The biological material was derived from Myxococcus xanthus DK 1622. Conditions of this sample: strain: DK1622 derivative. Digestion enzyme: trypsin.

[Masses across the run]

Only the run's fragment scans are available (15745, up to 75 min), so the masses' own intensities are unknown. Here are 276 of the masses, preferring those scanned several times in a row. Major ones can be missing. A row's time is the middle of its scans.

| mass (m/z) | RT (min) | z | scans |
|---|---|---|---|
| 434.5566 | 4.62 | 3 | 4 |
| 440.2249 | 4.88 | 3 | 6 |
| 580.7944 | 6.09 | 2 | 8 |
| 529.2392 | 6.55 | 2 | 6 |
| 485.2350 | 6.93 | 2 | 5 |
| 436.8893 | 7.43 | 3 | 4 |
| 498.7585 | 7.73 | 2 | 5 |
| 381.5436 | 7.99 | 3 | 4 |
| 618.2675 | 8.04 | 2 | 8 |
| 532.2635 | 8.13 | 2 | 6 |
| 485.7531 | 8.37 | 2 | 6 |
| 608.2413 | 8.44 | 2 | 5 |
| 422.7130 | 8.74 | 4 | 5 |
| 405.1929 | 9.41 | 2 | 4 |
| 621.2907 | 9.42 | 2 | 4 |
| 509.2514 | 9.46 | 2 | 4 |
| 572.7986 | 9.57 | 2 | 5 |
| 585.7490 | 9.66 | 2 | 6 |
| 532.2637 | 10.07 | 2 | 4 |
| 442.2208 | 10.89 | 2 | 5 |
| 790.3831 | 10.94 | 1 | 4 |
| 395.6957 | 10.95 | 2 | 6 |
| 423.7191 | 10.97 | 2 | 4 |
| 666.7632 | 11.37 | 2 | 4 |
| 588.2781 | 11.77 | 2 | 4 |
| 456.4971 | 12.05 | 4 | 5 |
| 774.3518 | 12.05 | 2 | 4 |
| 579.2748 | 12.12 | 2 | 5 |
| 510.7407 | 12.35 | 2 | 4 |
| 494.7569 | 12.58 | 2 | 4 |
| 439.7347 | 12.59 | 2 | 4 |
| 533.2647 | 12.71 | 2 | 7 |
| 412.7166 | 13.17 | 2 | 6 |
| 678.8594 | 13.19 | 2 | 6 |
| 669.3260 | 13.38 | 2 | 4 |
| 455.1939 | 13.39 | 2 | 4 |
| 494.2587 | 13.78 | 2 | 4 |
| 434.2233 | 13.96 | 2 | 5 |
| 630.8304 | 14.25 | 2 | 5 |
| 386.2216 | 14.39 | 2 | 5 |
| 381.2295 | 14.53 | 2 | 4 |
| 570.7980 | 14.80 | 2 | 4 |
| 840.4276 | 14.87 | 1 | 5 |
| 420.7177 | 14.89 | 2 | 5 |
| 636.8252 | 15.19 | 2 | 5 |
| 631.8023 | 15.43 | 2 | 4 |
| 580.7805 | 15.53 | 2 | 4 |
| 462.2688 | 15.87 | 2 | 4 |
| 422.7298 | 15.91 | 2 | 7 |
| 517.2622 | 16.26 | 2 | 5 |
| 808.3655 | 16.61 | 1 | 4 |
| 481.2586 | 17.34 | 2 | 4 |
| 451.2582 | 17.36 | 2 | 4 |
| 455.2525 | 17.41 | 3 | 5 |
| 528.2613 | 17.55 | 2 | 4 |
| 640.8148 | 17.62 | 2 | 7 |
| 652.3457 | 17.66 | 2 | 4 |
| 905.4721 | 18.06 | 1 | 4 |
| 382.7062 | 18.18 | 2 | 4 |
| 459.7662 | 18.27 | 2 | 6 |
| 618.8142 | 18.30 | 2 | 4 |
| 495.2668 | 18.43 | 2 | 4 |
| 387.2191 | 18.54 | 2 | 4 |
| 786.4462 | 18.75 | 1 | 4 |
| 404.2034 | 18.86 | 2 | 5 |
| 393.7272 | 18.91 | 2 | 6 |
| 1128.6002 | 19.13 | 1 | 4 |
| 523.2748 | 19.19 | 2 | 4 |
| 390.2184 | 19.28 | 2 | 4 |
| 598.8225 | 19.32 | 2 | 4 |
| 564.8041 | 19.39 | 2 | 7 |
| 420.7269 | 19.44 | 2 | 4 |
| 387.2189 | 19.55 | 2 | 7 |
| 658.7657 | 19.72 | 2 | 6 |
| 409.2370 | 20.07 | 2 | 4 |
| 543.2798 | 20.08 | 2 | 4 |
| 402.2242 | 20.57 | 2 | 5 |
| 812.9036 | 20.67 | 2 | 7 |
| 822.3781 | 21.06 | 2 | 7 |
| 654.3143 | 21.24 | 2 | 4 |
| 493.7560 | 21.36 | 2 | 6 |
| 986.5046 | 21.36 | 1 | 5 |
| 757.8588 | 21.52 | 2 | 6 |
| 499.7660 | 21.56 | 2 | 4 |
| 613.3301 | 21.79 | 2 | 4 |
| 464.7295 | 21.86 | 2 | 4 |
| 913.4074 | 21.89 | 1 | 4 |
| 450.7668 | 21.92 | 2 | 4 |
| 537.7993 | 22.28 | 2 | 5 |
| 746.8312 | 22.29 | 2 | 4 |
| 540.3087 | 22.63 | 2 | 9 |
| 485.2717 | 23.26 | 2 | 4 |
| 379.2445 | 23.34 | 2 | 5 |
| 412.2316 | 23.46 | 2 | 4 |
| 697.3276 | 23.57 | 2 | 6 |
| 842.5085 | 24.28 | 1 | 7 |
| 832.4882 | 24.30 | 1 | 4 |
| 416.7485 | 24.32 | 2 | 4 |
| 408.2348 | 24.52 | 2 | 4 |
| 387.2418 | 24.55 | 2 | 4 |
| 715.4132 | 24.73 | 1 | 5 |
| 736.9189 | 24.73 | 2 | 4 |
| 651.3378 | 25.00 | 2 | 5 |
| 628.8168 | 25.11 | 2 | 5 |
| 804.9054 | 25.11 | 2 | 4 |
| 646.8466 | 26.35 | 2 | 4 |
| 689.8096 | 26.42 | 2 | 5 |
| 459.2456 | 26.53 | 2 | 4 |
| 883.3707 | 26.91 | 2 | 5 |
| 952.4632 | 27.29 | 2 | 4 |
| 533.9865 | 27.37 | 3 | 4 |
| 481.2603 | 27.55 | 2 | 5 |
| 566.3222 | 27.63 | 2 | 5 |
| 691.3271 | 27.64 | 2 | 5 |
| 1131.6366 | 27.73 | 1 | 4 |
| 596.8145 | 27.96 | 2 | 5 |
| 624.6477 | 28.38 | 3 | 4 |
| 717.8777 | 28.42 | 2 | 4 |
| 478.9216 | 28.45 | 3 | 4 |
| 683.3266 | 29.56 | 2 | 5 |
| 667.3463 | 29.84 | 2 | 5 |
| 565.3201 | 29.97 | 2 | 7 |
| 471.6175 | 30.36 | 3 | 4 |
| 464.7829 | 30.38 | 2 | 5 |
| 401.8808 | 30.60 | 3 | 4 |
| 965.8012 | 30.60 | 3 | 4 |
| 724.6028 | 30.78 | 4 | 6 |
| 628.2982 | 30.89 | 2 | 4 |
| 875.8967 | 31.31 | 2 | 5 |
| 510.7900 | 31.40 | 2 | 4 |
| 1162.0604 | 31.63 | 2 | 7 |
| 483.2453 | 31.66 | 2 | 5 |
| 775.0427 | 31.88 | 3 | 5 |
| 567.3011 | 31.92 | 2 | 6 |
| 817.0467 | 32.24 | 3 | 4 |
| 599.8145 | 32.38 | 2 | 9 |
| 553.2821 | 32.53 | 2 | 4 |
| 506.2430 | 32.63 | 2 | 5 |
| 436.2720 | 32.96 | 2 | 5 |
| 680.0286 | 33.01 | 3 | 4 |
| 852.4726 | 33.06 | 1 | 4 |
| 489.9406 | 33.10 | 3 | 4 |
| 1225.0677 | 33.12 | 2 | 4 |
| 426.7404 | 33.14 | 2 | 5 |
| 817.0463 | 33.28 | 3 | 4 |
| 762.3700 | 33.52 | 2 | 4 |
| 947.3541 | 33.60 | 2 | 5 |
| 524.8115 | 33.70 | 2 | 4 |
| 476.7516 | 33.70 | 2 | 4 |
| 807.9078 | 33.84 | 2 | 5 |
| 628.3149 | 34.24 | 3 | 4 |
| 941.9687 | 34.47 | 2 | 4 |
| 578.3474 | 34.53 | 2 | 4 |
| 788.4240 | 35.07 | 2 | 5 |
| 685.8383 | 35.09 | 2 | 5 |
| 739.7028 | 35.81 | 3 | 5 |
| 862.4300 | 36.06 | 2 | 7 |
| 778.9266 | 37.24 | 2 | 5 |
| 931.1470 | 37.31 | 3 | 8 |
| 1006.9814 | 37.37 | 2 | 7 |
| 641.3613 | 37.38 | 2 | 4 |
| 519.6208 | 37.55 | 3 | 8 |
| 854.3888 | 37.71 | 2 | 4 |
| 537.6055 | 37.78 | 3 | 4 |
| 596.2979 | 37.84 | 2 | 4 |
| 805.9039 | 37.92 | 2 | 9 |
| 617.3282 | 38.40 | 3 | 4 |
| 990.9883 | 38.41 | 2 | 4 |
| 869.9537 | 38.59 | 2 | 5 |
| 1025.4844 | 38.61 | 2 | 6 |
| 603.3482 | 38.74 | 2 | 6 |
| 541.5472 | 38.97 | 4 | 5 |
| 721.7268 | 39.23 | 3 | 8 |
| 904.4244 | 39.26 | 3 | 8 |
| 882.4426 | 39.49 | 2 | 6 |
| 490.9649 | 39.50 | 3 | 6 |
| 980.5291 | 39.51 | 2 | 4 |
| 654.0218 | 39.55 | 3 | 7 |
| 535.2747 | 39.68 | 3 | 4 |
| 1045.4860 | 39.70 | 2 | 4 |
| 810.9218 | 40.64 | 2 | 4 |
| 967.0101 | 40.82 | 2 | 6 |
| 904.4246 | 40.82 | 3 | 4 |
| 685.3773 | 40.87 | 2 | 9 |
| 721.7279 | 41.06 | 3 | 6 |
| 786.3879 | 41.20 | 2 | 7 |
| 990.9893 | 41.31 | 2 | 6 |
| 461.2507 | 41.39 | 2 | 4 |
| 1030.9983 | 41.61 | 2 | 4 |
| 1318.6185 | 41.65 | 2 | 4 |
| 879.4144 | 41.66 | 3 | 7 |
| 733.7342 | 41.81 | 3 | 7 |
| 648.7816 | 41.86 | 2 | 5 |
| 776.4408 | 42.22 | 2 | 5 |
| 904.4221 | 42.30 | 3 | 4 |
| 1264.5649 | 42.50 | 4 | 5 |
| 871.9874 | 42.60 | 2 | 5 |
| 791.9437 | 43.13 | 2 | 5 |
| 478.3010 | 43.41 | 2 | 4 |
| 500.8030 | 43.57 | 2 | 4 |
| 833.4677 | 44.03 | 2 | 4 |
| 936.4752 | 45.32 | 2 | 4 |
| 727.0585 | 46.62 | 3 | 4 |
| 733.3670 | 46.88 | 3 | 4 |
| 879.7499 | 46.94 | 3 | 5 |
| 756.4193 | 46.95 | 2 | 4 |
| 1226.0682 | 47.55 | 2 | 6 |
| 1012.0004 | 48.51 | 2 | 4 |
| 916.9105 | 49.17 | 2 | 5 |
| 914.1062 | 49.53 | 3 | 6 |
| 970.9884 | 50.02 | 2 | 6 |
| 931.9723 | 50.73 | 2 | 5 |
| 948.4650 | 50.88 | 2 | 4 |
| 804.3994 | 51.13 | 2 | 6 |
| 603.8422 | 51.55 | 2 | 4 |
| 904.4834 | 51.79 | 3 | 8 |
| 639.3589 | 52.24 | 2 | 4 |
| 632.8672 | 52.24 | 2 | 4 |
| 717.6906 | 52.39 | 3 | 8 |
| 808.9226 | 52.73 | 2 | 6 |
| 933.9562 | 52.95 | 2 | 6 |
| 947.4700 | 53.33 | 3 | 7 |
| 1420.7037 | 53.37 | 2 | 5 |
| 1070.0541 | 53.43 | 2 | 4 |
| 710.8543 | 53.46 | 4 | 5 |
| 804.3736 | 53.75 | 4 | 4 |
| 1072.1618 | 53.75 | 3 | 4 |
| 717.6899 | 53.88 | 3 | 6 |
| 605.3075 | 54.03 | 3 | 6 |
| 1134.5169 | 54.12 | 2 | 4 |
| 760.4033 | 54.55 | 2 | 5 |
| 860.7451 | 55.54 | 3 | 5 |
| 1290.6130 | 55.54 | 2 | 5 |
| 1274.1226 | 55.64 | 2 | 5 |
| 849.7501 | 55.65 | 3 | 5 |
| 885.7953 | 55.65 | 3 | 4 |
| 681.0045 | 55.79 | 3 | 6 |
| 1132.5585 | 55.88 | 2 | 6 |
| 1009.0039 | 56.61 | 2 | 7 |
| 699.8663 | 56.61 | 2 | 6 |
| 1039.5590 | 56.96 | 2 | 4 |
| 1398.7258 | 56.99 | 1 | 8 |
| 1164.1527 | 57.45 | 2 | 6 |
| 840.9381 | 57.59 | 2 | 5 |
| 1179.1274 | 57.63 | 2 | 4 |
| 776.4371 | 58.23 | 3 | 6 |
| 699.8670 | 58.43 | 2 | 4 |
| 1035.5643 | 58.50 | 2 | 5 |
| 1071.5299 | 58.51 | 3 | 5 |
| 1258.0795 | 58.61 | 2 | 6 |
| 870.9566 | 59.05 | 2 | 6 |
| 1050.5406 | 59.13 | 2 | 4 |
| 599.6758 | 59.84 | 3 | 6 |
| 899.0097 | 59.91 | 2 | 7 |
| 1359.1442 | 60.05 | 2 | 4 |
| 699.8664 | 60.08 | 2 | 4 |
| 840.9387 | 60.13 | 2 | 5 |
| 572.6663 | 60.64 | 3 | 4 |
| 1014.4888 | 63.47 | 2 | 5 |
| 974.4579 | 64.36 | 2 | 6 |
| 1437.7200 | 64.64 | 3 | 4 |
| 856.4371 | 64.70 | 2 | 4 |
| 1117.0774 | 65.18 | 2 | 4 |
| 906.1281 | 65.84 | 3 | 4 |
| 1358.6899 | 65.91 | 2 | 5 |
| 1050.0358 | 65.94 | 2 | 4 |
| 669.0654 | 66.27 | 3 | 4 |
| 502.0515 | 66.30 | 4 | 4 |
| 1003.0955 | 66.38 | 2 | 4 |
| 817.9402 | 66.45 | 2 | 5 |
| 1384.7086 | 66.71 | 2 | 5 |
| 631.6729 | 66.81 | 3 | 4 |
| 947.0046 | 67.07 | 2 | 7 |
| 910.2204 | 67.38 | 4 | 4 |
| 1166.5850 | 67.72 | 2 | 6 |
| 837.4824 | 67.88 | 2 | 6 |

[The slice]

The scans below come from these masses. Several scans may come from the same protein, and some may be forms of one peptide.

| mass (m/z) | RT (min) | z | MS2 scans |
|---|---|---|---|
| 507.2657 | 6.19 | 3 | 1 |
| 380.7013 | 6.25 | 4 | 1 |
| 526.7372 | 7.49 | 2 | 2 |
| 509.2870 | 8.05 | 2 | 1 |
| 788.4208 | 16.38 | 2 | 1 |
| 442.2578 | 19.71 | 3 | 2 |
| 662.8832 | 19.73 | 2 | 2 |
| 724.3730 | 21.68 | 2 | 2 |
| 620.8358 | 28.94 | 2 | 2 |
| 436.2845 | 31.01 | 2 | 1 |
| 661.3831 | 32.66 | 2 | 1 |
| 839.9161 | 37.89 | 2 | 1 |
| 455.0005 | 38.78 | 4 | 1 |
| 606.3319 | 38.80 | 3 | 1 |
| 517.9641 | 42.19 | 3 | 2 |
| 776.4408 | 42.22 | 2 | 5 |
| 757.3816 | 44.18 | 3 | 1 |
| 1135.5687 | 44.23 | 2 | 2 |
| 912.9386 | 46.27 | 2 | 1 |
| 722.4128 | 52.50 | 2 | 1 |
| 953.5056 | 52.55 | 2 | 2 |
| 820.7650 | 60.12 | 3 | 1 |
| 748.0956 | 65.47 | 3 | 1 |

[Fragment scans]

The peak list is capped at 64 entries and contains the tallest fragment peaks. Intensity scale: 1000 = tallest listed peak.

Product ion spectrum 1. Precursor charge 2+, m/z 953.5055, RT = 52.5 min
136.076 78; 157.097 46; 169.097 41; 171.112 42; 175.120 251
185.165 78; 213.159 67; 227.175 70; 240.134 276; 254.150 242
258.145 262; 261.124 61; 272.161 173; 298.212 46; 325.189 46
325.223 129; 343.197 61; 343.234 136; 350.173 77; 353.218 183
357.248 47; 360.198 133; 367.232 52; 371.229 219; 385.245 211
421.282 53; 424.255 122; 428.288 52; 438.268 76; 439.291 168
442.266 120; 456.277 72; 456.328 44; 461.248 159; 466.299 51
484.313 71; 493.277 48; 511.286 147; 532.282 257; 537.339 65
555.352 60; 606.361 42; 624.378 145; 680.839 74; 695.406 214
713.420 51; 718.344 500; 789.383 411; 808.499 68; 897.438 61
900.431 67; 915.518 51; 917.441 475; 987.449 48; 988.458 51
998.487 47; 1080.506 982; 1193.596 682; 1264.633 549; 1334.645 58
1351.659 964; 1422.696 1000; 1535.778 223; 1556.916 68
Proposed sequence: VGTLLASALYQAGEATGQR (prob. 0.99)
Source protein: Uncharacterized protein (MXAN_4685, Q1D3C2)
Marked peaks:
* 136.08 = immonium Y
* 157.10 = b2
* 175.12 = y1
* 227.18 = internal-LL
* 240.13 = b3-H2O
* 254.15 = internal-GTL-H2O
* 258.15 = b3
* 272.16 = internal-GTL
* 298.21 = internal-LLA
* 343.20 = internal-LASA
* 343.23 = a4
* 353.22 = b4-H2O
* 360.20 = y3
* 371.23 = b4
* 385.25 = internal-GTLL
* 461.25 = y4
* 466.30 = b5-H2O
* 484.31 = b5
* 532.28 = y5
* 537.34 = b6-H2O
* 555.35 = b6
* 624.38 = b7-H2O
* 695.41 = b8-H2O
* 713.42 = b8
* 718.34 = y7
* 789.38 = y8
* 808.50 = b9-H2O
* 917.44 = y9
* 1080.51 = y10
* 1193.60 = y11
* 1264.63 = y12
* 1334.65 = y13-NH3
* 1351.66 = y13
* 1422.70 = y14
* 1535.78 = y15

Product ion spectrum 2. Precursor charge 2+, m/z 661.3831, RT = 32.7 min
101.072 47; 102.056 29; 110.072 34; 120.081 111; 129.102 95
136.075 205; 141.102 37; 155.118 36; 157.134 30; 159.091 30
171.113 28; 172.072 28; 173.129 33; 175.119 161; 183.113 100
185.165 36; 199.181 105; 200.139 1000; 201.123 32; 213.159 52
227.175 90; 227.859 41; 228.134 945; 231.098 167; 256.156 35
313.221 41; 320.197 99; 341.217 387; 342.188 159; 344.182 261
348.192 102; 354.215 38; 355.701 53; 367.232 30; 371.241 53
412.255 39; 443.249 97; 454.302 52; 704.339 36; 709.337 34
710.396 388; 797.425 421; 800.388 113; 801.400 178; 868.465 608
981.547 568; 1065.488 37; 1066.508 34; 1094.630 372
Proposed sequence: NIIIASPNGAPVR (prob. 0.99)
Source protein: RND transporter, hydrophobe/amphiphile efflux-1 (HAE1) family (MXAN_2967, Q1D847)
Marked peaks:
* 172.07 = internal-NG
* 175.12 = y1
* 199.18 = internal-II-CO
* 200.14 = a2
* 227.18 = internal-II
* 228.13 = b2
* 313.22 = a3
* 341.22 = b3
* 354.22 = y3-NH3
* 355.70 = y7^2+
* 371.24 = y3
* 454.30 = b4
* 710.40 = y7
* 797.43 = y8
* 868.47 = y9
* 981.55 = y10
* 1094.63 = y11

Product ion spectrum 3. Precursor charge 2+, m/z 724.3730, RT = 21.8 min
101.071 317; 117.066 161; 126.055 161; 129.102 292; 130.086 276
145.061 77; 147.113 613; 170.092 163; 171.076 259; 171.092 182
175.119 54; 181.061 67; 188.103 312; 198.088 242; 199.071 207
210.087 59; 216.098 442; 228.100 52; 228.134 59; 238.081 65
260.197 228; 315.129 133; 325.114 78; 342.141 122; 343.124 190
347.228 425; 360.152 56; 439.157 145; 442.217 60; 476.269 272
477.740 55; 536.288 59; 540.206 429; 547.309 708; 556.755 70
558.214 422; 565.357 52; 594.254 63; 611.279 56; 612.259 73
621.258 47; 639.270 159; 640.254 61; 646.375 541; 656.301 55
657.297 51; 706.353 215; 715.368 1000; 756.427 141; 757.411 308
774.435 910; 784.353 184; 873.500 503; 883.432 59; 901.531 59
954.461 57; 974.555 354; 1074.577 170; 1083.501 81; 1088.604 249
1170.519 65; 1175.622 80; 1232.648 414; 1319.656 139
Proposed sequence: QSGSNTVQVAESIK (prob. 0.99)
Source protein: RND transporter, hydrophobe/amphiphile efflux-1 (HAE1) family (MXAN_2967, Q1D847)
Marked peaks:
* 101.07 = a1
* 117.07 = internal-SG-CO
* 129.10 = y1-H2O
* 130.09 = y1-NH3
* 145.06 = internal-SG
* 147.11 = y1
* 188.10 = a2
* 198.09 = b2-H2O
* 199.07 = b2-NH3
* 216.10 = b2
* 228.13 = internal-VQ
* 260.20 = y2
* 342.14 = b4-H2O
* 343.12 = b4-NH3
* 347.23 = y3
* 360.15 = b4
* 476.27 = y4
* 536.29 = y10-NH3^2+
* 547.31 = y5
* 558.21 = b6-NH3
* 646.38 = y6
* 656.30 = b7-H2O
* 715.37 = p-H2O^2+
* 756.43 = y7-H2O
* 757.41 = y7-NH3
* 774.44 = y7
* 784.35 = b8-H2O
* 873.50 = y8
* 883.43 = b9-H2O
* 954.46 = b10-H2O
* 974.56 = y9
* 1083.50 = b11-H2O
* 1088.60 = y10
* 1175.62 = y11
* 1232.65 = y12

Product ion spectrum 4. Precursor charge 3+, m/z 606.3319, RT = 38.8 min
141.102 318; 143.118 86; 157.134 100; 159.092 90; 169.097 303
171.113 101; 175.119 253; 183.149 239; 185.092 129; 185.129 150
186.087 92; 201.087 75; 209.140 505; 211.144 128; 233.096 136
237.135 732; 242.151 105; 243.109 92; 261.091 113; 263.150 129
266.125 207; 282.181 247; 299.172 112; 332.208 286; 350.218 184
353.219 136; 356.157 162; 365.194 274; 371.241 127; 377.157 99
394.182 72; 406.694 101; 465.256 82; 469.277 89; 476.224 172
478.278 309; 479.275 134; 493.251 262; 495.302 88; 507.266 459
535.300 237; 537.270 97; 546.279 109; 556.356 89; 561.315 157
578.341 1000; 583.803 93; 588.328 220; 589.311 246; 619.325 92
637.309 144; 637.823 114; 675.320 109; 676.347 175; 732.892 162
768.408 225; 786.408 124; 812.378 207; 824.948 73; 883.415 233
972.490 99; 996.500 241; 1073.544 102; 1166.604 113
Proposed sequence: APLAINAGIIAHEYAHR (prob. 0.99)
Source protein: Uncharacterized protein (MXAN_4685, Q1D3C2)
Marked peaks:
* 141.10 = a2
* 169.10 = b2
* 175.12 = y1
* 242.15 = internal-AGI
* 243.11 = internal-NAG
* 282.18 = b3
* 299.17 = internal-AIN
* 353.22 = b4
* 406.69 = y6^2+
* 546.28 = y4
* 583.80 = y10^2+
* 619.33 = y11^2+
* 675.32 = y5
* 676.35 = y12^2+
* 732.89 = y13^2+
* 768.41 = y14^2+
* 812.38 = y6
* 824.95 = y15^2+
* 883.42 = y7
* 996.50 = y8
* 1166.60 = y10

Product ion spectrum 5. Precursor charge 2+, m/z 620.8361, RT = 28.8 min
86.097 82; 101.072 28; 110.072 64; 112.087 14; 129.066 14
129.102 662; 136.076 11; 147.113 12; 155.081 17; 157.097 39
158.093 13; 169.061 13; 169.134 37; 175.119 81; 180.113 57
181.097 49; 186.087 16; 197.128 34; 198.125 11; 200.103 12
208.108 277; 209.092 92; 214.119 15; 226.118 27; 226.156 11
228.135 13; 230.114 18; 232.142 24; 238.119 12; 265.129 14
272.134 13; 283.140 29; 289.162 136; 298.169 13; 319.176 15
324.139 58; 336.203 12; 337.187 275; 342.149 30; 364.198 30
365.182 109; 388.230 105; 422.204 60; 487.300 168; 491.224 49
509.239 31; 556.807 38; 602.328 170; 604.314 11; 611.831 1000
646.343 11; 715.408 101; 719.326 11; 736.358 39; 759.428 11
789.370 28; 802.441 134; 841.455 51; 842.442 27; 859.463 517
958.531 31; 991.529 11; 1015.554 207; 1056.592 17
Proposed sequence: QPGVGSIDVVGGR (prob. 0.99)
Source protein: RND transporter, hydrophobe/amphiphile efflux-1 (HAE1) family (MXAN_2967, Q1D847)
Marked peaks:
* 86.10 = immonium L/I
* 101.07 = a1
* 112.09 = immonium R-NH3
* 129.10 = internal-GV-CO
* 155.08 = internal-PG
* 157.10 = internal-GV
* 158.09 = y1-NH3
* 175.12 = y1
* 198.13 = a2
* 208.11 = b2-H2O
* 209.09 = b2-NH3
* 214.12 = internal-GVG
* 226.12 = b2
* 232.14 = y2
* 265.13 = b3-H2O
* 272.13 = y3-NH3
* 283.14 = b3
* 289.16 = y3
* 364.20 = b4-H2O
* 365.18 = b4-NH3
* 388.23 = y4
* 422.20 = b5-NH3
* 487.30 = y5
* 509.24 = b6-NH3
* 556.81 = y12^2+
* 602.33 = y6
* 611.83 = p-H2O^2+
* 715.41 = y7
* 736.36 = b8-H2O
* 802.44 = y8
* 841.46 = y9-H2O
* 842.44 = y9-NH3
* 859.46 = y9
* 958.53 = y10
* 991.53 = b11-H2O
* 1015.55 = y11

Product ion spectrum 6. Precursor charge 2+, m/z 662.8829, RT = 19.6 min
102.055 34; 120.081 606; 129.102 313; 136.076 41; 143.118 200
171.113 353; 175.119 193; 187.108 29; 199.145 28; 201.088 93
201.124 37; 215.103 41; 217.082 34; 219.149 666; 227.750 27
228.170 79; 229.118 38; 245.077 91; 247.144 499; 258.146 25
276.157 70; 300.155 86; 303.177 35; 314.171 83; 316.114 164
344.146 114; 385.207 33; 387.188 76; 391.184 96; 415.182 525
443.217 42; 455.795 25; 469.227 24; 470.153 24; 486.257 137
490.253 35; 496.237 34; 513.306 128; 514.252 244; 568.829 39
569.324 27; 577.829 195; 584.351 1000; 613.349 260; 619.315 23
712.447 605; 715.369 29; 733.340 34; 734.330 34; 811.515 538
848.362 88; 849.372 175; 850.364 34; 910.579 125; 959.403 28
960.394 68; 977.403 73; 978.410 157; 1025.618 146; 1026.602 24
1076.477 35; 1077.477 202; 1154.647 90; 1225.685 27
Proposed sequence: VAEDVVKPALQR (prob. 0.99)
Source protein: RND transporter, hydrophobe/amphiphile efflux-1 (HAE1) family (MXAN_2967, Q1D847)
Marked peaks:
* 102.06 = immonium E
* 143.12 = a2
* 171.11 = b2
* 175.12 = y1
* 187.11 = internal-DV-CO
* 199.15 = internal-VV
* 201.09 = internal-AE
* 215.10 = internal-DV
* 217.08 = internal-ED-CO
* 228.17 = internal-VK
* 245.08 = internal-ED
* 300.16 = b3
* 303.18 = y2
* 314.17 = internal-DVV
* 316.11 = internal-AED
* 344.15 = internal-EDV
* 387.19 = a4
* 415.18 = b4
* 443.22 = internal-EDVV
* 455.80 = y8^2+
* 486.26 = a5
* 496.24 = b5-H2O
* 513.31 = y9^2+
* 514.25 = b5
* 568.83 = y10-H2O^2+
* 577.83 = y10^2+
* 584.35 = y5
* 613.35 = y11^2+
* 712.45 = y6
* 811.52 = y7
* 910.58 = y8
* 1025.62 = y9
* 1154.65 = y10
* 1225.69 = y11

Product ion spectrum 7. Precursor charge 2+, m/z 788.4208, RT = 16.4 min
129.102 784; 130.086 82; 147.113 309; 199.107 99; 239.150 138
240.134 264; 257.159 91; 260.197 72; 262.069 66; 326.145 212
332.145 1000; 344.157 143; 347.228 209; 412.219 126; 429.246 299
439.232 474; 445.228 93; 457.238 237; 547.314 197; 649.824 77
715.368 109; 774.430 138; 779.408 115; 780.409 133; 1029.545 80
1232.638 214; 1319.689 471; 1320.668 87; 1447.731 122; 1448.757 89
Against scan 3, the neutral mass is about 128.10 Da heavier. Shared peaks include scan 3's y1, y2, y3, y5, y7 and y12.
Proposed sequence: KQSGSNTVQVAESIK (prob. 0.99)
Source protein: RND transporter, hydrophobe/amphiphile efflux-1 (HAE1) family (MXAN_2967, Q1D847)
Marked peaks:
* 129.10 = y1-H2O
* 130.09 = y1-NH3
* 147.11 = y1
* 239.15 = b2-H2O
* 240.13 = b2-NH3
* 257.16 = b2
* 260.20 = y2
* 347.23 = y3
* 547.31 = y5
* 649.82 = b13-H2O^2+
* 715.37 = b14^2+
* 774.43 = y7
* 779.41 = p-H2O^2+
* 1029.55 = b10
* 1232.64 = y12
* 1319.69 = y13
* 1447.73 = y14

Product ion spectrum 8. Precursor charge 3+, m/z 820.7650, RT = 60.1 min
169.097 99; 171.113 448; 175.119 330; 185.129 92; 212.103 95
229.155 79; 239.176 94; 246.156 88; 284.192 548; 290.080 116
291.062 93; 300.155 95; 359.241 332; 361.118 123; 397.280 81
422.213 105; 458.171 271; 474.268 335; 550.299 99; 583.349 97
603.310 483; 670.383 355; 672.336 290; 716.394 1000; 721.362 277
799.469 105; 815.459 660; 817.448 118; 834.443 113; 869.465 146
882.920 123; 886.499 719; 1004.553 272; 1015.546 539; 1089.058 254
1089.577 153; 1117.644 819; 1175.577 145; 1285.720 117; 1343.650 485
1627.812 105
Proposed sequence: VAILADIHGNLPAC[Carbamidomethyl]EAVLEDIAR (prob. 0.99)
Source protein: Ser/Thr protein phosphatase family protein (MXAN_4779, Q1D332)
Marked peaks:
* 169.10 = internal-PA
* 171.11 = b2
* 175.12 = y1
* 185.13 = internal-AI
* 246.16 = y2
* 290.08 = internal-C[Carbamidomethyl]E
* 300.16 = internal-LAD
* 359.24 = y3
* 361.12 = internal-AC[Carbamidomethyl]E
* 397.28 = b4
* 422.21 = internal-IHGN
* 458.17 = internal-PAC[Carbamidomethyl]E
* 474.27 = y4
* 583.35 = b6
* 603.31 = y5
* 672.34 = y12^2+
* 716.39 = y6
* 815.46 = y7
* 869.47 = y8-NH3
* 886.50 = y8
* 1004.55 = b10
* 1015.55 = y9
* 1089.06 = y20^2+
* 1117.64 = b11
* 1175.58 = y10
* 1285.72 = b13
* 1343.65 = y12
* 1627.81 = y15

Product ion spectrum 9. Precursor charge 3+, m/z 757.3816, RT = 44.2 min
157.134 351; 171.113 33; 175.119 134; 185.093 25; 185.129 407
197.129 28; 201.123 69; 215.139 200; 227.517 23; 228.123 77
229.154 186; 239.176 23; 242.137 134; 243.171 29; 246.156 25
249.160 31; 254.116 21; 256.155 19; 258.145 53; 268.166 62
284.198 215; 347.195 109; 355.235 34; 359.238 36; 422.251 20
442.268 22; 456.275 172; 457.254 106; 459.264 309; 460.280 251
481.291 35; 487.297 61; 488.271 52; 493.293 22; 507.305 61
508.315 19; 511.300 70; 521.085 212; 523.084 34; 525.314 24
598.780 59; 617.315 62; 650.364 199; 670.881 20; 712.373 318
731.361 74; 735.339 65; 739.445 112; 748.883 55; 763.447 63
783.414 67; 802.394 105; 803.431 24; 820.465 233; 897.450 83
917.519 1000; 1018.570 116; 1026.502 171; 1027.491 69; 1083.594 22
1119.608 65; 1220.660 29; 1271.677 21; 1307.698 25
Proposed sequence: AIVASYNDESTTTPGLYQLAR (prob. 0.99)
Source protein: Uncharacterized protein (MXAN_4685, Q1D3C2)
Marked peaks:
* 157.13 = a2
* 171.11 = internal-VA
* 175.12 = y1
* 185.13 = b2
* 246.16 = y2
* 258.15 = internal-VAS
* 268.17 = internal-PGL
* 284.20 = b3
* 355.24 = b4
* 359.24 = y3
* 442.27 = b5
* 459.26 = y8^2+
* 487.30 = y4
* 650.36 = y5
* 763.45 = y6
* 803.43 = y7-NH3
* 820.47 = y7
* 917.52 = y8
* 1018.57 = y9
* 1119.61 = y10
* 1220.66 = y11
* 1307.70 = y12

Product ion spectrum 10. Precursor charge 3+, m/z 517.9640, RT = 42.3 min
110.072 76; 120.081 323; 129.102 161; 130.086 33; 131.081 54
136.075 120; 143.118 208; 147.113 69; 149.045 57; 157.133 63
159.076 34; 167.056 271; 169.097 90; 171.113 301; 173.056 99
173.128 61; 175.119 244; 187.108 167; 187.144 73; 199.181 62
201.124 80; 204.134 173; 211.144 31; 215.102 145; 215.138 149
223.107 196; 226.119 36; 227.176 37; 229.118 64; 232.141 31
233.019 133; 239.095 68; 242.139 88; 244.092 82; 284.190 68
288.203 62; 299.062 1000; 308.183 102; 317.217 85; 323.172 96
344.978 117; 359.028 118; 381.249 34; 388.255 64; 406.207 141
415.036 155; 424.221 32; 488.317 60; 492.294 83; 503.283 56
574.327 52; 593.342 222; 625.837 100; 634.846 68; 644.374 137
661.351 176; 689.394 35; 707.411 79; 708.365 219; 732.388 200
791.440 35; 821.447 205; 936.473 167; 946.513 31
Proposed sequence: VALPPQTLASADALGK (prob. 0.99)
Source protein: RND transporter, hydrophobe/amphiphile efflux-1 (HAE1) family (MXAN_2967, Q1D847)
Marked peaks:
* 129.10 = y1-H2O
* 130.09 = y1-NH3
* 143.12 = a2
* 147.11 = y1
* 171.11 = b2
* 187.11 = y2-NH3
* 204.13 = y2
* 317.22 = y3
* 323.17 = internal-PPQ
* 381.25 = b4
* 388.26 = y4
* 424.22 = internal-PPQT
* 503.28 = y5
* 625.84 = y13-H2O^2+
* 634.85 = y13^2+
* 661.35 = y7
* 689.39 = b7-H2O
* 707.41 = b7
* 732.39 = y8
* 946.51 = y10
Probably co-isolated: VDLDTGFLR, charge 2, m/z 518.28; its peaks: y1 175.12, b2 215.10, y2 288.20, y4 492.29, y5 593.34, y6 708.37, y7 821.45, y8 936.47

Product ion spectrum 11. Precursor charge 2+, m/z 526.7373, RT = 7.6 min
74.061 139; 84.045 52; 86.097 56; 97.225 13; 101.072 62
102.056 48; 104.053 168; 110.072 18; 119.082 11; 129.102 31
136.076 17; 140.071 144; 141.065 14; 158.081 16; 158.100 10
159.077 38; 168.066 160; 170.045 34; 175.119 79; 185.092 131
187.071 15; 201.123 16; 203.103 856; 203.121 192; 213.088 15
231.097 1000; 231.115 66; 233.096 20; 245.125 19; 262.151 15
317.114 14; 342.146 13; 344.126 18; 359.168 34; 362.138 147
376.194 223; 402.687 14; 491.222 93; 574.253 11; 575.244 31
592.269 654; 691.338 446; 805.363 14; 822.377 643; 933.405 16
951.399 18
Proposed sequence: TEMVTDNSR (prob. 0.99)
Source protein: RND transporter, hydrophobe/amphiphile efflux-1 (HAE1) family (MXAN_2967, Q1D847)
Marked peaks:
* 74.06 = a1
* 84.05 = immonium E-H2O
* 102.06 = immonium E
* 104.05 = immonium M
* 175.12 = y1
* 201.12 = internal-VT
* 203.10 = a2
* 203.12 = internal-MV-CO
* 213.09 = b2-H2O
* 231.10 = b2
* 231.12 = internal-MV
* 245.13 = y2-NH3
* 262.15 = y2
* 344.13 = b3-H2O
* 359.17 = y3-NH3
* 362.14 = b3
* 376.19 = y3
* 402.69 = y7-H2O^2+
* 491.22 = y4
* 574.25 = y5-H2O
* 575.24 = y5-NH3
* 592.27 = y5
* 691.34 = y6
* 822.38 = y7
* 933.41 = y8-H2O

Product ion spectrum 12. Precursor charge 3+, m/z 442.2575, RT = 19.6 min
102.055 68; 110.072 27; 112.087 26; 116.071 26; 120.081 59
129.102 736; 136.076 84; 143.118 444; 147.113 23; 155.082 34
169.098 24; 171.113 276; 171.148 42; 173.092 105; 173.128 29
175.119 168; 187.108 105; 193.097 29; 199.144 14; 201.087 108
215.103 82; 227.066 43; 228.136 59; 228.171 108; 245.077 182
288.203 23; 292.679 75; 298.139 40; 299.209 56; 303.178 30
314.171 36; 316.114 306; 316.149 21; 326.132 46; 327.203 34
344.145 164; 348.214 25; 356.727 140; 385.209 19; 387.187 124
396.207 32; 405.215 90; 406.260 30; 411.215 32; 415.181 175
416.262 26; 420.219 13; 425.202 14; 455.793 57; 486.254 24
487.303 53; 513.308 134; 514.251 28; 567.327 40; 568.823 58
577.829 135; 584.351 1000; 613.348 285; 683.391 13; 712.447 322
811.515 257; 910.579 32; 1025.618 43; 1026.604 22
The same neutral mass as scan 6, in a different charge state and at about the same time. The peaks in common include scan 6's y6, y7, y8, y8^2+, y9, y9^2+, y10^2+ and y11^2+.
Proposed sequence: VAEDVVKPALQR (prob. 0.99)
Source protein: RND transporter, hydrophobe/amphiphile efflux-1 (HAE1) family (MXAN_2967, Q1D847)
Marked peaks:
* 102.06 = immonium E
* 112.09 = immonium R-NH3
* 143.12 = a2
* 169.10 = internal-PA
* 171.11 = b2
* 171.15 = internal-VV-CO
* 173.09 = internal-AE-CO
* 175.12 = y1
* 187.11 = internal-DV-CO
* 199.14 = internal-VV
* 201.09 = internal-AE
* 215.10 = internal-DV
* 227.07 = internal-ED-H2O
* 228.17 = internal-VK
* 245.08 = internal-ED
* 292.68 = y5^2+
* 303.18 = y2
* 314.17 = internal-DVV
* 316.11 = internal-AED
* 326.13 = internal-EDV-H2O
* 344.15 = internal-EDV
* 348.21 = y6-NH3^2+
* 356.73 = y6^2+
* 387.19 = a4
* 406.26 = y7^2+
* 415.18 = b4
* 416.26 = y3
* 455.79 = y8^2+
* 486.25 = a5
* 487.30 = y4
* 513.31 = y9^2+
* 514.25 = b5
* 567.33 = y5-NH3
* 568.82 = y10-H2O^2+
* 577.83 = y10^2+
* 584.35 = y5
* 613.35 = y11^2+
* 712.45 = y6
* 811.52 = y7
* 910.58 = y8
* 1025.62 = y9

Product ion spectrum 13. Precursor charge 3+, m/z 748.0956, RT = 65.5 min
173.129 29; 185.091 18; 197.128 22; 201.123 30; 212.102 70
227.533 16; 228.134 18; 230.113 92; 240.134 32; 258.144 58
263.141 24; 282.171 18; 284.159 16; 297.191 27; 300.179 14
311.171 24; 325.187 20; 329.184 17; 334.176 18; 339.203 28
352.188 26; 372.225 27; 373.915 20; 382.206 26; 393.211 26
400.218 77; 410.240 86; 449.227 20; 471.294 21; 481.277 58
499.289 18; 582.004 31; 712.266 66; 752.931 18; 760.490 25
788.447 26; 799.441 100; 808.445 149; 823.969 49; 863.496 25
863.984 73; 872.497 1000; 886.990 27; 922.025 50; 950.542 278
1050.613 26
Proposed sequence: AASLGVPAASLGATLRAFLGRDK (prob. 0.90)
Source protein: RND transporter, hydrophobe/amphiphile efflux-1 (HAE1) family (MXAN_2967, Q1D847)
Marked peaks:
* 173.13 = internal-SL-CO
* 197.13 = internal-VP
* 201.12 = internal-SL
* 212.10 = b3-H2O
* 230.11 = b3
* 240.13 = internal-PAA
* 258.14 = internal-SLG
* 325.19 = b4-H2O
* 329.18 = internal-ASLG
* 339.20 = internal-VPAA
* 372.23 = a5
* 382.21 = b5-H2O
* 400.22 = b5
* 471.29 = a6
* 481.28 = b6-H2O
* 499.29 = b6
* 752.93 = y14^2+
* 788.45 = y15^2+
* 823.97 = y16^2+
* 863.50 = y17-H2O^2+
* 863.98 = y17-NH3^2+
* 872.50 = y17^2+
* 922.03 = y18^2+
* 950.54 = y19^2+

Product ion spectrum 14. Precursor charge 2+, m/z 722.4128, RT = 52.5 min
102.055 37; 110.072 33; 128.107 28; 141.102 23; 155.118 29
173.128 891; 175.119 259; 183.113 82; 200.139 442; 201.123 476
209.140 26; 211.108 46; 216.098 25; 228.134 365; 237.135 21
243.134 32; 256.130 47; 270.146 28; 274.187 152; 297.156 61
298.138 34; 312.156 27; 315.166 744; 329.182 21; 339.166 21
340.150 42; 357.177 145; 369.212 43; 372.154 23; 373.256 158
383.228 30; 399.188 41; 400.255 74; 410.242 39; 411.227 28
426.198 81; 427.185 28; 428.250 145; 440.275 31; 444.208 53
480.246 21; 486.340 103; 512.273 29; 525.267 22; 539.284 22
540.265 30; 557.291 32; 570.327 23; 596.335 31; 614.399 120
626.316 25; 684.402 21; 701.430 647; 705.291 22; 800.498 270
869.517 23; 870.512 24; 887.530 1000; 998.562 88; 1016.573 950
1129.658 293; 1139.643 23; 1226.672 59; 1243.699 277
Proposed sequence: SINLESVSQIVVR (prob. 0.99)
Source protein: RND transporter, hydrophobe/amphiphile efflux-1 (HAE1) family (MXAN_2967, Q1D847)
Marked peaks:
* 102.06 = immonium E
* 173.13 = a2
* 175.12 = y1
* 183.11 = b2-H2O
* 200.14 = internal-IN-CO
* 201.12 = b2
* 216.10 = internal-SQ
* 228.13 = internal-IN
* 243.13 = internal-LE
* 274.19 = y2
* 297.16 = b3-H2O
* 298.14 = b3-NH3
* 315.17 = b3
* 329.18 = internal-SQI
* 339.17 = internal-NLE-H2O
* 357.18 = internal-NLE
* 373.26 = y3
* 400.26 = a4
* 410.24 = b4-H2O
* 411.23 = b4-NH3
* 428.25 = b4
* 444.21 = internal-NLES
* 486.34 = y4
* 539.28 = b5-H2O
* 540.27 = b5-NH3
* 557.29 = b5
* 614.40 = y5
* 626.32 = b6-H2O
* 684.40 = y6-NH3
* 701.43 = y6
* 800.50 = y7
* 869.52 = y8-H2O
* 870.51 = y8-NH3
* 887.53 = y8
* 998.56 = y9-H2O
* 1016.57 = y9
* 1129.66 = y10
* 1226.67 = y11-NH3
* 1243.70 = y11

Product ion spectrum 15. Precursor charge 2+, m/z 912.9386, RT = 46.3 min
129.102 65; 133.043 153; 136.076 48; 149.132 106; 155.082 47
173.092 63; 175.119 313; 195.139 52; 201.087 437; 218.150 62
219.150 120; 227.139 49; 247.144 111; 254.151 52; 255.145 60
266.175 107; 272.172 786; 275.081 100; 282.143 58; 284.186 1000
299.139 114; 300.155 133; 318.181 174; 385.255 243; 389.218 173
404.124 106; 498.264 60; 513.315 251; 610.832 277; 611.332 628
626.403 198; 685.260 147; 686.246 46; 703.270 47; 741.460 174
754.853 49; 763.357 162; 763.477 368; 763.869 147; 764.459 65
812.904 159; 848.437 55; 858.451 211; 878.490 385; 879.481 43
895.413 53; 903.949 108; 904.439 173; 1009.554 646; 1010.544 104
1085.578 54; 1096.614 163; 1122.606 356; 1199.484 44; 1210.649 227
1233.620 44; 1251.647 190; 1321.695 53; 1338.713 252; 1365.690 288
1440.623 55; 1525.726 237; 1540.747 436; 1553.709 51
Proposed sequence: EAVC[Carbamidomethyl]NELMDHLQIPR (prob. 0.99)
Source protein: Uncharacterized protein (MXAN_4685, Q1D3C2)
Marked peaks:
* 133.04 = immonium C(cam)
* 173.09 = a2
* 175.12 = y1
* 201.09 = b2
* 255.15 = y2-NH3
* 272.17 = y2
* 275.08 = internal-C[Carbamidomethyl]N
* 282.14 = b3-H2O
* 300.16 = b3
* 385.26 = y3
* 404.12 = internal-C[Carbamidomethyl]NE
* 513.32 = y4
* 626.40 = y5
* 685.26 = b6-H2O
* 686.25 = b6-NH3
* 703.27 = b6
* 754.85 = y12-NH3^2+
* 763.36 = y12^2+
* 812.90 = y13^2+
* 878.49 = y7
* 904.44 = p-NH3^2+
* 1122.61 = y9
* 1199.48 = b10
* 1251.65 = y10
* 1365.69 = y11
* 1440.62 = b12
* 1525.73 = y12
* 1553.71 = b13
Probably co-isolated: FVAAVQNSPGNPATALLR, charge 2, m/z 913.50; its peaks: b2 247.14, b3 318.18, b4 389.22, y7 741.46, y11 1096.61, y12 1210.65, y13 1338.71

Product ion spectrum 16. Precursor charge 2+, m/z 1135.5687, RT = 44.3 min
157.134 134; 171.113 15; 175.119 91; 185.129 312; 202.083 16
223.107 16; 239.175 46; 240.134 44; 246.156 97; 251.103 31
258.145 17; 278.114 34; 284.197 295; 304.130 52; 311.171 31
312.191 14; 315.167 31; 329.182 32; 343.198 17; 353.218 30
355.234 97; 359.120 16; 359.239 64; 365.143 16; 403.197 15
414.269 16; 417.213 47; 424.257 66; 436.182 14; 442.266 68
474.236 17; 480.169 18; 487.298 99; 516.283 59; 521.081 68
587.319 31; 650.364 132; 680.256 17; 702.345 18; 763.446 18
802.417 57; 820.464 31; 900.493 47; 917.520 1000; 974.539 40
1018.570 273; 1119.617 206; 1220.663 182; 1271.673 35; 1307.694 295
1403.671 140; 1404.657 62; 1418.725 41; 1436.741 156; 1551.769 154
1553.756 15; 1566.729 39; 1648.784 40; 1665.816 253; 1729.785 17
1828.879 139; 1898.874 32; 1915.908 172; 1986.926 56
The same neutral mass as scan 9, at another charge and at about the same time. The peaks in common include scan 9's y5, y6, y7, y8, y9, y10, y11 and y12.
Proposed sequence: AIVASYNDESTTTPGLYQLAR (prob. 0.99)
Source protein: Uncharacterized protein (MXAN_4685, Q1D3C2)
Marked peaks:
* 157.13 = a2
* 171.11 = internal-VA
* 175.12 = y1
* 185.13 = b2
* 223.11 = internal-SY-CO
* 240.13 = internal-VAS-H2O
* 246.16 = y2
* 251.10 = internal-SY
* 258.15 = internal-VAS
* 278.11 = internal-YN
* 284.20 = b3
* 355.23 = b4
* 359.12 = internal-NDE
* 359.24 = y3
* 365.14 = internal-SYN
* 414.27 = a5
* 424.26 = b5-H2O
* 436.18 = internal-ASYN
* 442.27 = b5
* 480.17 = internal-SYND
* 487.30 = y4
* 587.32 = b6-H2O
* 650.36 = y5
* 702.35 = b7-NH3
* 763.45 = y6
* 820.46 = y7
* 900.49 = y8-NH3
* 917.52 = y8
* 1018.57 = y9
* 1119.62 = y10
* 1220.66 = y11
* 1307.69 = y12
* 1418.73 = y13-H2O
* 1436.74 = y13
* 1551.77 = y14
* 1648.78 = y15-NH3
* 1665.82 = y15
* 1828.88 = y16
* 1898.87 = y17-NH3
* 1915.91 = y17
* 1986.93 = y18

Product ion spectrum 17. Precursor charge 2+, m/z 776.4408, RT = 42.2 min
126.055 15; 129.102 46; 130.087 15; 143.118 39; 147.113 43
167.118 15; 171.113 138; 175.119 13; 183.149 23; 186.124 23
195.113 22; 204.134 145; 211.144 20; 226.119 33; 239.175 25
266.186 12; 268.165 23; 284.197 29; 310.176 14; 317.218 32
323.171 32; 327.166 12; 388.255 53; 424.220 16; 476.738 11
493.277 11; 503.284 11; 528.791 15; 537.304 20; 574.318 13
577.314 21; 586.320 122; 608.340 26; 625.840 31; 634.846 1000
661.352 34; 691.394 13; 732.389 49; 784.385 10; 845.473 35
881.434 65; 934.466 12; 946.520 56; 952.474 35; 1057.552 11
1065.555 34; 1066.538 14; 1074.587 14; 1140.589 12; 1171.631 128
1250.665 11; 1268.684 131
The same neutral mass as scan 10, at another charge and at about the same time. Recurring here: scan 10's y2, y3, y4, y5, y7, y8, y10 and y13^2+.
Proposed sequence: VALPPQTLASADALGK (prob. 0.99)
Source protein: RND transporter, hydrophobe/amphiphile efflux-1 (HAE1) family (MXAN_2967, Q1D847)
Marked peaks:
* 129.10 = y1-H2O
* 130.09 = y1-NH3
* 143.12 = a2
* 147.11 = y1
* 167.12 = internal-PP-CO
* 171.11 = b2
* 183.15 = internal-LP-CO
* 186.12 = y2-H2O
* 195.11 = internal-PP
* 204.13 = y2
* 211.14 = internal-LP
* 226.12 = internal-PQ
* 266.19 = b3-H2O
* 284.20 = b3
* 317.22 = y3
* 323.17 = internal-PPQ
* 327.17 = internal-PQT
* 388.26 = y4
* 424.22 = internal-PPQT
* 503.28 = y5
* 528.79 = y11-H2O^2+
* 537.30 = internal-PPQTL
* 574.32 = y6
* 577.31 = y12-H2O^2+
* 586.32 = y12^2+
* 608.34 = internal-PPQTLA
* 625.84 = y13-H2O^2+
* 634.85 = y13^2+
* 661.35 = y7
* 691.39 = y14^2+
* 732.39 = y8
* 845.47 = y9
* 946.52 = y10
* 1057.55 = y11-NH3
* 1074.59 = y11
* 1171.63 = y12
* 1250.67 = y13-H2O
* 1268.68 = y13

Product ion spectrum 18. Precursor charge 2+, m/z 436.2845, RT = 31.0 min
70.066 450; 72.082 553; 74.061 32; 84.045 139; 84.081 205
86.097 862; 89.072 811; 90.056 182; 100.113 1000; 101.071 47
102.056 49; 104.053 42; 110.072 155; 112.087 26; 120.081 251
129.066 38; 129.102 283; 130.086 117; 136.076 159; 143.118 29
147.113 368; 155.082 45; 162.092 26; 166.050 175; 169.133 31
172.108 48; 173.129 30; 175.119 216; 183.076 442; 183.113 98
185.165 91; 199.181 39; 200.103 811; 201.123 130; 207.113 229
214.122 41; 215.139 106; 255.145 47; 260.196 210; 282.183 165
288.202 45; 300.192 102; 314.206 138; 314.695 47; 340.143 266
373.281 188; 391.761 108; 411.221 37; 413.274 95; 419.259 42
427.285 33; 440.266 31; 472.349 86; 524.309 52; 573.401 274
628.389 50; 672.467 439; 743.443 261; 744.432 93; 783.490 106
Proposed sequence: AQVTVLLK (prob. 0.99)
Source protein: Translation initiation factor IF-3 (infC, Q1DES4)
Marked peaks:
* 72.08 = immonium V
* 74.06 = immonium T
* 84.05 = immonium Q-NH3
* 84.08 = immonium K-NH3
* 86.10 = immonium L/I
* 101.07 = immonium Q
* 129.10 = y1-H2O
* 130.09 = y1-NH3
* 147.11 = y1
* 172.11 = a2
* 173.13 = internal-VT-CO
* 183.08 = b2-NH3
* 183.11 = internal-VT-H2O
* 200.10 = b2
* 201.12 = internal-VT
* 260.20 = y2
* 282.18 = internal-VTV-H2O
* 300.19 = internal-VTV
* 314.21 = internal-TVL
* 373.28 = y3
* 391.76 = y7-H2O^2+
* 413.27 = internal-VTVL
* 472.35 = y4
* 573.40 = y5
* 672.47 = y6

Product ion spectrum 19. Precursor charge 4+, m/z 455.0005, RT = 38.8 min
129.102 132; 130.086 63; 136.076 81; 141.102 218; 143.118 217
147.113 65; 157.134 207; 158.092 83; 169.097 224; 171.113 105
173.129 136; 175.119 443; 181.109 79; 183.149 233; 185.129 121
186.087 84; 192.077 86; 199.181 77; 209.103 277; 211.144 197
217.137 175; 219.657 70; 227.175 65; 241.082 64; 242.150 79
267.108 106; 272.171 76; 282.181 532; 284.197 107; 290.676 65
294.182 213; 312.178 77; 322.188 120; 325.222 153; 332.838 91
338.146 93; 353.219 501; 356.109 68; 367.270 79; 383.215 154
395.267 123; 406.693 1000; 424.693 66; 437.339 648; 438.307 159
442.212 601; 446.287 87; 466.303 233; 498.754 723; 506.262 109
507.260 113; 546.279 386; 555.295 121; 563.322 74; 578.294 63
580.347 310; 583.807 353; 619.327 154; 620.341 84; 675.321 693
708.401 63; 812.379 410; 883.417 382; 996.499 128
Same neutral mass as scan 4, in a different charge state and at about the same time. Recurring here: that scan's y4, y5, y6, y6^2+, y7, y8, y10^2+ and y11^2+.
Proposed sequence: APLAINAGIIAHEYAHR (prob. 0.98)
Source protein: Uncharacterized protein (MXAN_4685, Q1D3C2)
Marked peaks:
* 136.08 = immonium Y
* 141.10 = a2
* 143.12 = internal-GI-CO
* 157.13 = internal-LA-CO
* 158.09 = y1-NH3
* 169.10 = b2
* 171.11 = internal-GI
* 175.12 = y1
* 181.11 = internal-AH-CO
* 183.15 = internal-PL-CO
* 185.13 = internal-LA
* 186.09 = internal-NA
* 199.18 = internal-II-CO
* 209.10 = internal-AH
* 211.14 = internal-PL
* 227.18 = internal-II
* 242.15 = internal-AGI
* 267.11 = internal-HE
* 282.18 = b3
* 284.20 = internal-GII
* 312.18 = y2
* 322.19 = internal-IAH
* 325.22 = a4
* 332.84 = y8^3+
* 338.15 = internal-AHE
* 353.22 = b4
* 383.22 = y3
* 395.27 = internal-PLAI
* 406.69 = y6^2+
* 438.31 = a5
* 442.21 = y7^2+
* 466.30 = b5
* 498.75 = y8^2+
* 546.28 = y4
* 555.30 = y9^2+
* 563.32 = b6-NH3
* 580.35 = b6
* 583.81 = y10^2+
* 619.33 = y11^2+
* 675.32 = y5
* 708.40 = b8
* 812.38 = y6
* 883.42 = y7
* 996.50 = y8

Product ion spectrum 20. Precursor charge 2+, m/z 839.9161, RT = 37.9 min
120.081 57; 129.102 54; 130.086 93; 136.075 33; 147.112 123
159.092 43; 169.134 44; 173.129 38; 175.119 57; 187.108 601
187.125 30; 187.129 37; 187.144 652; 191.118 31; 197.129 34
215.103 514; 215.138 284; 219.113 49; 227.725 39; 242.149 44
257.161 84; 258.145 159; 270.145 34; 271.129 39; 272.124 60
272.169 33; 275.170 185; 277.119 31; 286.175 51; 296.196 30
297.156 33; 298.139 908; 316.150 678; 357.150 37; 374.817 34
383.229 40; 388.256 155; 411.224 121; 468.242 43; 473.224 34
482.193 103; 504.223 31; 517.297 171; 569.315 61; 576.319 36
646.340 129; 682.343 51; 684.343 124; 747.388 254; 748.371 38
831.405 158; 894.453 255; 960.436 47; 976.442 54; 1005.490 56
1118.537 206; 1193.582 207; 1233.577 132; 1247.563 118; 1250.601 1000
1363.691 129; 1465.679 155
Proposed sequence: DVTIGGNQFTEEIQK (prob. 0.99)
Source protein: Type IV pilus biogenesis protein PilM (pilM, Q1D0B0)
Marked peaks:
* 120.08 = immonium F
* 129.10 = y1-H2O
* 130.09 = y1-NH3
* 147.11 = y1
* 187.11 = a2
* 187.14 = internal-TI-CO
* 197.13 = internal-TI-H2O
* 215.10 = b2
* 215.14 = internal-TI
* 242.15 = internal-IQ
* 257.16 = y2-H2O
* 258.15 = y2-NH3
* 275.17 = y2
* 298.14 = b3-H2O
* 316.15 = b3
* 357.15 = internal-GGNQ
* 388.26 = y3
* 411.22 = b4-H2O
* 468.24 = b5-H2O
* 473.22 = internal-TEEI
* 517.30 = y4
* 646.34 = y5
* 682.34 = y12^2+
* 747.39 = y6
* 831.41 = p-NH3^2+
* 894.45 = y7
* 1005.49 = y8-NH3
* 1118.54 = y9-H2O
* 1193.58 = y10
* 1233.58 = y11-NH3
* 1250.60 = y11
* 1363.69 = y12

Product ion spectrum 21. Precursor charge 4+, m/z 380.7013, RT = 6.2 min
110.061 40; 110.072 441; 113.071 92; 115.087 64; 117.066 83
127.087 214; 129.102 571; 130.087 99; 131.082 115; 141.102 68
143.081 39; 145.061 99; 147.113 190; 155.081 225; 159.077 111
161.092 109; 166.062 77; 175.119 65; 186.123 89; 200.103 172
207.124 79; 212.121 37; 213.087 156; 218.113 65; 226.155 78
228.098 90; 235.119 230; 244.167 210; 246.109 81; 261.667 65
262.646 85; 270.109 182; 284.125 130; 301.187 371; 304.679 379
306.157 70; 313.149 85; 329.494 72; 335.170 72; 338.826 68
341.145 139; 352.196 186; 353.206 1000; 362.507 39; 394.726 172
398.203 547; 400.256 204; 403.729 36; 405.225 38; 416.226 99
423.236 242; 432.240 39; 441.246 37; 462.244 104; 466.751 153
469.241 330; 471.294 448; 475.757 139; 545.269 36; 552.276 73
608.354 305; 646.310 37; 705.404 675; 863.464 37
Proposed sequence: KGPDATSGTPHAVGPK (prob. 0.99)
Source protein: RND transporter, hydrophobe/amphiphile efflux-1 (HAE1) family (MXAN_2967, Q1D847)
Marked peaks:
* 110.07 = immonium H
* 117.07 = internal-SG-CO
* 127.09 = internal-GP-CO
* 129.10 = y1-H2O
* 130.09 = y1-NH3
* 131.08 = internal-GT-CO
* 145.06 = internal-SG
* 147.11 = y1
* 155.08 = internal-GP
* 159.08 = internal-GT
* 186.12 = b2
* 207.12 = internal-PH-CO
* 213.09 = internal-PD
* 226.16 = y2-H2O
* 228.10 = internal-TSG-H2O
* 235.12 = internal-PH
* 244.17 = y2
* 246.11 = internal-TSG
* 270.11 = internal-GPD
* 284.13 = internal-PDA
* 301.19 = y3
* 304.68 = y6^2+
* 306.16 = internal-PHA
* 341.15 = internal-GPDA
* 353.21 = y7^2+
* 394.73 = y8-H2O^2+
* 398.20 = b4
* 400.26 = y4
* 403.73 = y8^2+
* 405.23 = internal-PHAV
* 423.24 = y9-H2O^2+
* 432.24 = y9^2+
* 441.25 = a5
* 462.24 = internal-PHAVG
* 466.75 = y10-H2O^2+
* 469.24 = b5
* 471.29 = y5
* 475.76 = y10^2+
* 552.28 = b6-H2O
* 608.35 = y6
* 705.40 = y7

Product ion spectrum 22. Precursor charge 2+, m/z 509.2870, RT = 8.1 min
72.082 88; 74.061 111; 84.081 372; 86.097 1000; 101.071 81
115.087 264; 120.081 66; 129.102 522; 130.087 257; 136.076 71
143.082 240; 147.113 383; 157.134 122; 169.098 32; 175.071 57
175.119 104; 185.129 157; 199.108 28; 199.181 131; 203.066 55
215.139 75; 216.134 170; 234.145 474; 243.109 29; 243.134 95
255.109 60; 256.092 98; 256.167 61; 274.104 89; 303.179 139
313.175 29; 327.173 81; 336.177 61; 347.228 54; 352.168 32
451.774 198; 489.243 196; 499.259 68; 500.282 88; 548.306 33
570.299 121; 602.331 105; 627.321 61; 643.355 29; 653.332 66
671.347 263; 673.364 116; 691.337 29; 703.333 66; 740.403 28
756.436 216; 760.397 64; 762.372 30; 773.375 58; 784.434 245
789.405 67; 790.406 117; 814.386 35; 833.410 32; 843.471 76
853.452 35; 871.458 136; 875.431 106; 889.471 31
Proposed sequence: DRVQATLSK (prob. 0.99)
Source protein: RND transporter, hydrophobe/amphiphile efflux-1 (HAE1) family (MXAN_2967, Q1D847)
Marked peaks:
* 72.08 = immonium V
* 74.06 = immonium T
* 84.08 = immonium K-NH3
* 86.10 = immonium L/I
* 101.07 = immonium Q
* 129.10 = y1-H2O
* 130.09 = y1-NH3
* 147.11 = y1
* 215.14 = internal-TL
* 216.13 = y2-H2O
* 234.15 = y2
* 255.11 = b2-NH3
* 327.17 = b6-H2O^2+
* 336.18 = b6^2+
* 347.23 = y3
* 451.77 = y8^2+
* 499.26 = b4
* 500.28 = p-H2O^2+
* 570.30 = b5
* 643.36 = a6
* 653.33 = b6-H2O
* 671.35 = b6
* 756.44 = a7
* 784.43 = b7
* 843.47 = a8
* 853.45 = b8-H2O
* 871.46 = b8
Probably co-isolated: AADSAIADGAR, charge 2, m/z 509.25; its peaks: b2 143.08, y1 175.12, y3 303.18, y5 489.24, y7 673.36, y8 760.40

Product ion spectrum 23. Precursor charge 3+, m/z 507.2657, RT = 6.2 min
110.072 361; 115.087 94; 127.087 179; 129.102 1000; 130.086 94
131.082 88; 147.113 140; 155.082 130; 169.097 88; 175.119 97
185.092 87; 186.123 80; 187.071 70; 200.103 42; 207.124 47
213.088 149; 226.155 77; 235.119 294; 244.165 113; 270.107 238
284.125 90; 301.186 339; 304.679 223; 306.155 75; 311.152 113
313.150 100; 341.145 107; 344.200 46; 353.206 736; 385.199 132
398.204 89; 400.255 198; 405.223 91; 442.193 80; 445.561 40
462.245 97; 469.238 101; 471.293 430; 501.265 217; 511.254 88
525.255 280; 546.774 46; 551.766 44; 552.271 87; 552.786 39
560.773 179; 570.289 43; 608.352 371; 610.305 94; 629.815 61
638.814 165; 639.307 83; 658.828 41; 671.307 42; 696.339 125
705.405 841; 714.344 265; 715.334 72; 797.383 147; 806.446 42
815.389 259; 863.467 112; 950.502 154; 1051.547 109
The same neutral mass as scan 21, at another charge and at about the same time. The peaks in common include that scan's y2, y3, y4, y5, y6, y6^2+, y7 and y7^2+.
Proposed sequence: KGPDATSGTPHAVGPK (prob. 0.99)
Source protein: RND transporter, hydrophobe/amphiphile efflux-1 (HAE1) family (MXAN_2967, Q1D847)
Marked peaks:
* 110.07 = immonium H
* 127.09 = internal-GP-CO
* 129.10 = y1-H2O
* 130.09 = y1-NH3
* 147.11 = y1
* 155.08 = internal-GP
* 169.10 = b2-NH3
* 185.09 = internal-PD-CO
* 186.12 = b2
* 187.07 = internal-DA
* 207.12 = internal-PH-CO
* 213.09 = internal-PD
* 226.16 = y2-H2O
* 235.12 = internal-PH
* 244.17 = y2
* 270.11 = internal-GPD
* 284.13 = internal-PDA
* 301.19 = y3
* 304.68 = y6^2+
* 306.16 = internal-PHA
* 341.15 = internal-GPDA
* 353.21 = y7^2+
* 398.20 = b4
* 400.26 = y4
* 405.22 = internal-PHAV
* 445.56 = y14^3+
* 462.25 = internal-PHAVG
* 469.24 = b5
* 471.29 = y5
* 501.27 = p-H2O^3+
* 525.26 = b11^2+
* 551.77 = b12-H2O^2+
* 552.27 = b6-H2O
* 552.79 = y12-H2O^2+
* 560.77 = b12^2+
* 570.29 = b6
* 608.35 = y6
* 610.31 = b13^2+
* 629.82 = b14-H2O^2+
* 638.81 = b14^2+
* 639.31 = b7-H2O
* 658.83 = y14-H2O^2+
* 696.34 = y15^2+
* 705.41 = y7
* 714.34 = b8
* 797.38 = b9-H2O
* 806.45 = y8
* 815.39 = b9
* 863.47 = y9
* 950.50 = y10
* 1051.55 = y11

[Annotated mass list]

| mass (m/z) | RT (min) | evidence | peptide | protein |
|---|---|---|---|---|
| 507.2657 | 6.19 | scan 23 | KGPDATSGTPHAVGPK | RND transporter, hydrophobe/amphiphile efflux-1 (HAE1) family (Q1D847) |
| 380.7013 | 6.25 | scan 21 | KGPDATSGTPHAVGPK | RND transporter, hydrophobe/amphiphile efflux-1 (HAE1) family (Q1D847) |
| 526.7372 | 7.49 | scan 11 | TEMVTDNSR | RND transporter, hydrophobe/amphiphile efflux-1 (HAE1) family (Q1D847) |
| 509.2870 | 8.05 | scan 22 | DRVQATLSK | RND transporter, hydrophobe/amphiphile efflux-1 (HAE1) family (Q1D847) |
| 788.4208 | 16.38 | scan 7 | KQSGSNTVQVAESIK | RND transporter, hydrophobe/amphiphile efflux-1 (HAE1) family (Q1D847) |
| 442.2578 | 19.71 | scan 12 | VAEDVVKPALQR | RND transporter, hydrophobe/amphiphile efflux-1 (HAE1) family (Q1D847) |
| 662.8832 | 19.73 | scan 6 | VAEDVVKPALQR | RND transporter, hydrophobe/amphiphile efflux-1 (HAE1) family (Q1D847) |
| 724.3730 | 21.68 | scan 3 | QSGSNTVQVAESIK | RND transporter, hydrophobe/amphiphile efflux-1 (HAE1) family (Q1D847) |
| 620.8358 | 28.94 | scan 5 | QPGVGSIDVVGGR | RND transporter, hydrophobe/amphiphile efflux-1 (HAE1) family (Q1D847) |
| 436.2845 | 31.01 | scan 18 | AQVTVLLK | infC |
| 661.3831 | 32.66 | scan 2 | NIIIASPNGAPVR | RND transporter, hydrophobe/amphiphile efflux-1 (HAE1) family (Q1D847) |
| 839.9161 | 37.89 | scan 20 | DVTIGGNQFTEEIQK | pilM |
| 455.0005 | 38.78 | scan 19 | APLAINAGIIAHEYAHR | Uncharacterized protein (Q1D3C2) |
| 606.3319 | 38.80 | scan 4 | APLAINAGIIAHEYAHR | Uncharacterized protein (Q1D3C2) |
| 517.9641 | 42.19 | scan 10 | VALPPQTLASADALGK | RND transporter, hydrophobe/amphiphile efflux-1 (HAE1) family (Q1D847) |
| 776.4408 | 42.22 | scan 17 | VALPPQTLASADALGK | RND transporter, hydrophobe/amphiphile efflux-1 (HAE1) family (Q1D847) |
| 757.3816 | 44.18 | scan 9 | AIVASYNDESTTTPGLYQLAR | Uncharacterized protein (Q1D3C2) |
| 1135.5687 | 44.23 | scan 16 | AIVASYNDESTTTPGLYQLAR | Uncharacterized protein (Q1D3C2) |
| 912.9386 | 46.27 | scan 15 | EAVC[Carbamidomethyl]NELMDHLQIPR | Uncharacterized protein (Q1D3C2) |
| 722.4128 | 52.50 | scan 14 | SINLESVSQIVVR | RND transporter, hydrophobe/amphiphile efflux-1 (HAE1) family (Q1D847) |
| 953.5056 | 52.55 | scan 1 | VGTLLASALYQAGEATGQR | Uncharacterized protein (Q1D3C2) |
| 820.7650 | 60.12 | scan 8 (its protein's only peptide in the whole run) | VAILADIHGNLPAC[Carbamidomethyl]EAVLEDIAR | Ser/Thr protein phosphatase family protein (Q1D332) (rests on one peptide) |
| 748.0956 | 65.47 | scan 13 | AASLGVPAASLGATLRAFLGRDK | RND transporter, hydrophobe/amphiphile efflux-1 (HAE1) family (Q1D847) |

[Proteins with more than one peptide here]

- Scans 1, 4, 9, 15, 16 and 19: 4 peptides of Uncharacterized protein (MXAN_4685, Q1D3C2). These scans cover residues 159-175, 285-303, 309-329 and 358-372 of its 398 residues.
- Scans 2, 3, 5, 6, 7, 10, 11, 12, 13, 14, 17, 21, 22 and 23: 11 peptides of RND transporter, hydrophobe/amphiphile efflux-1 (HAE1) family (MXAN_2967, Q1D847). These scans cover residues 80-92, 108-116, 153-177, 239-251, 283-297, 313-321, 710-732, 747-762 and 1014-1029 of its 1046 residues.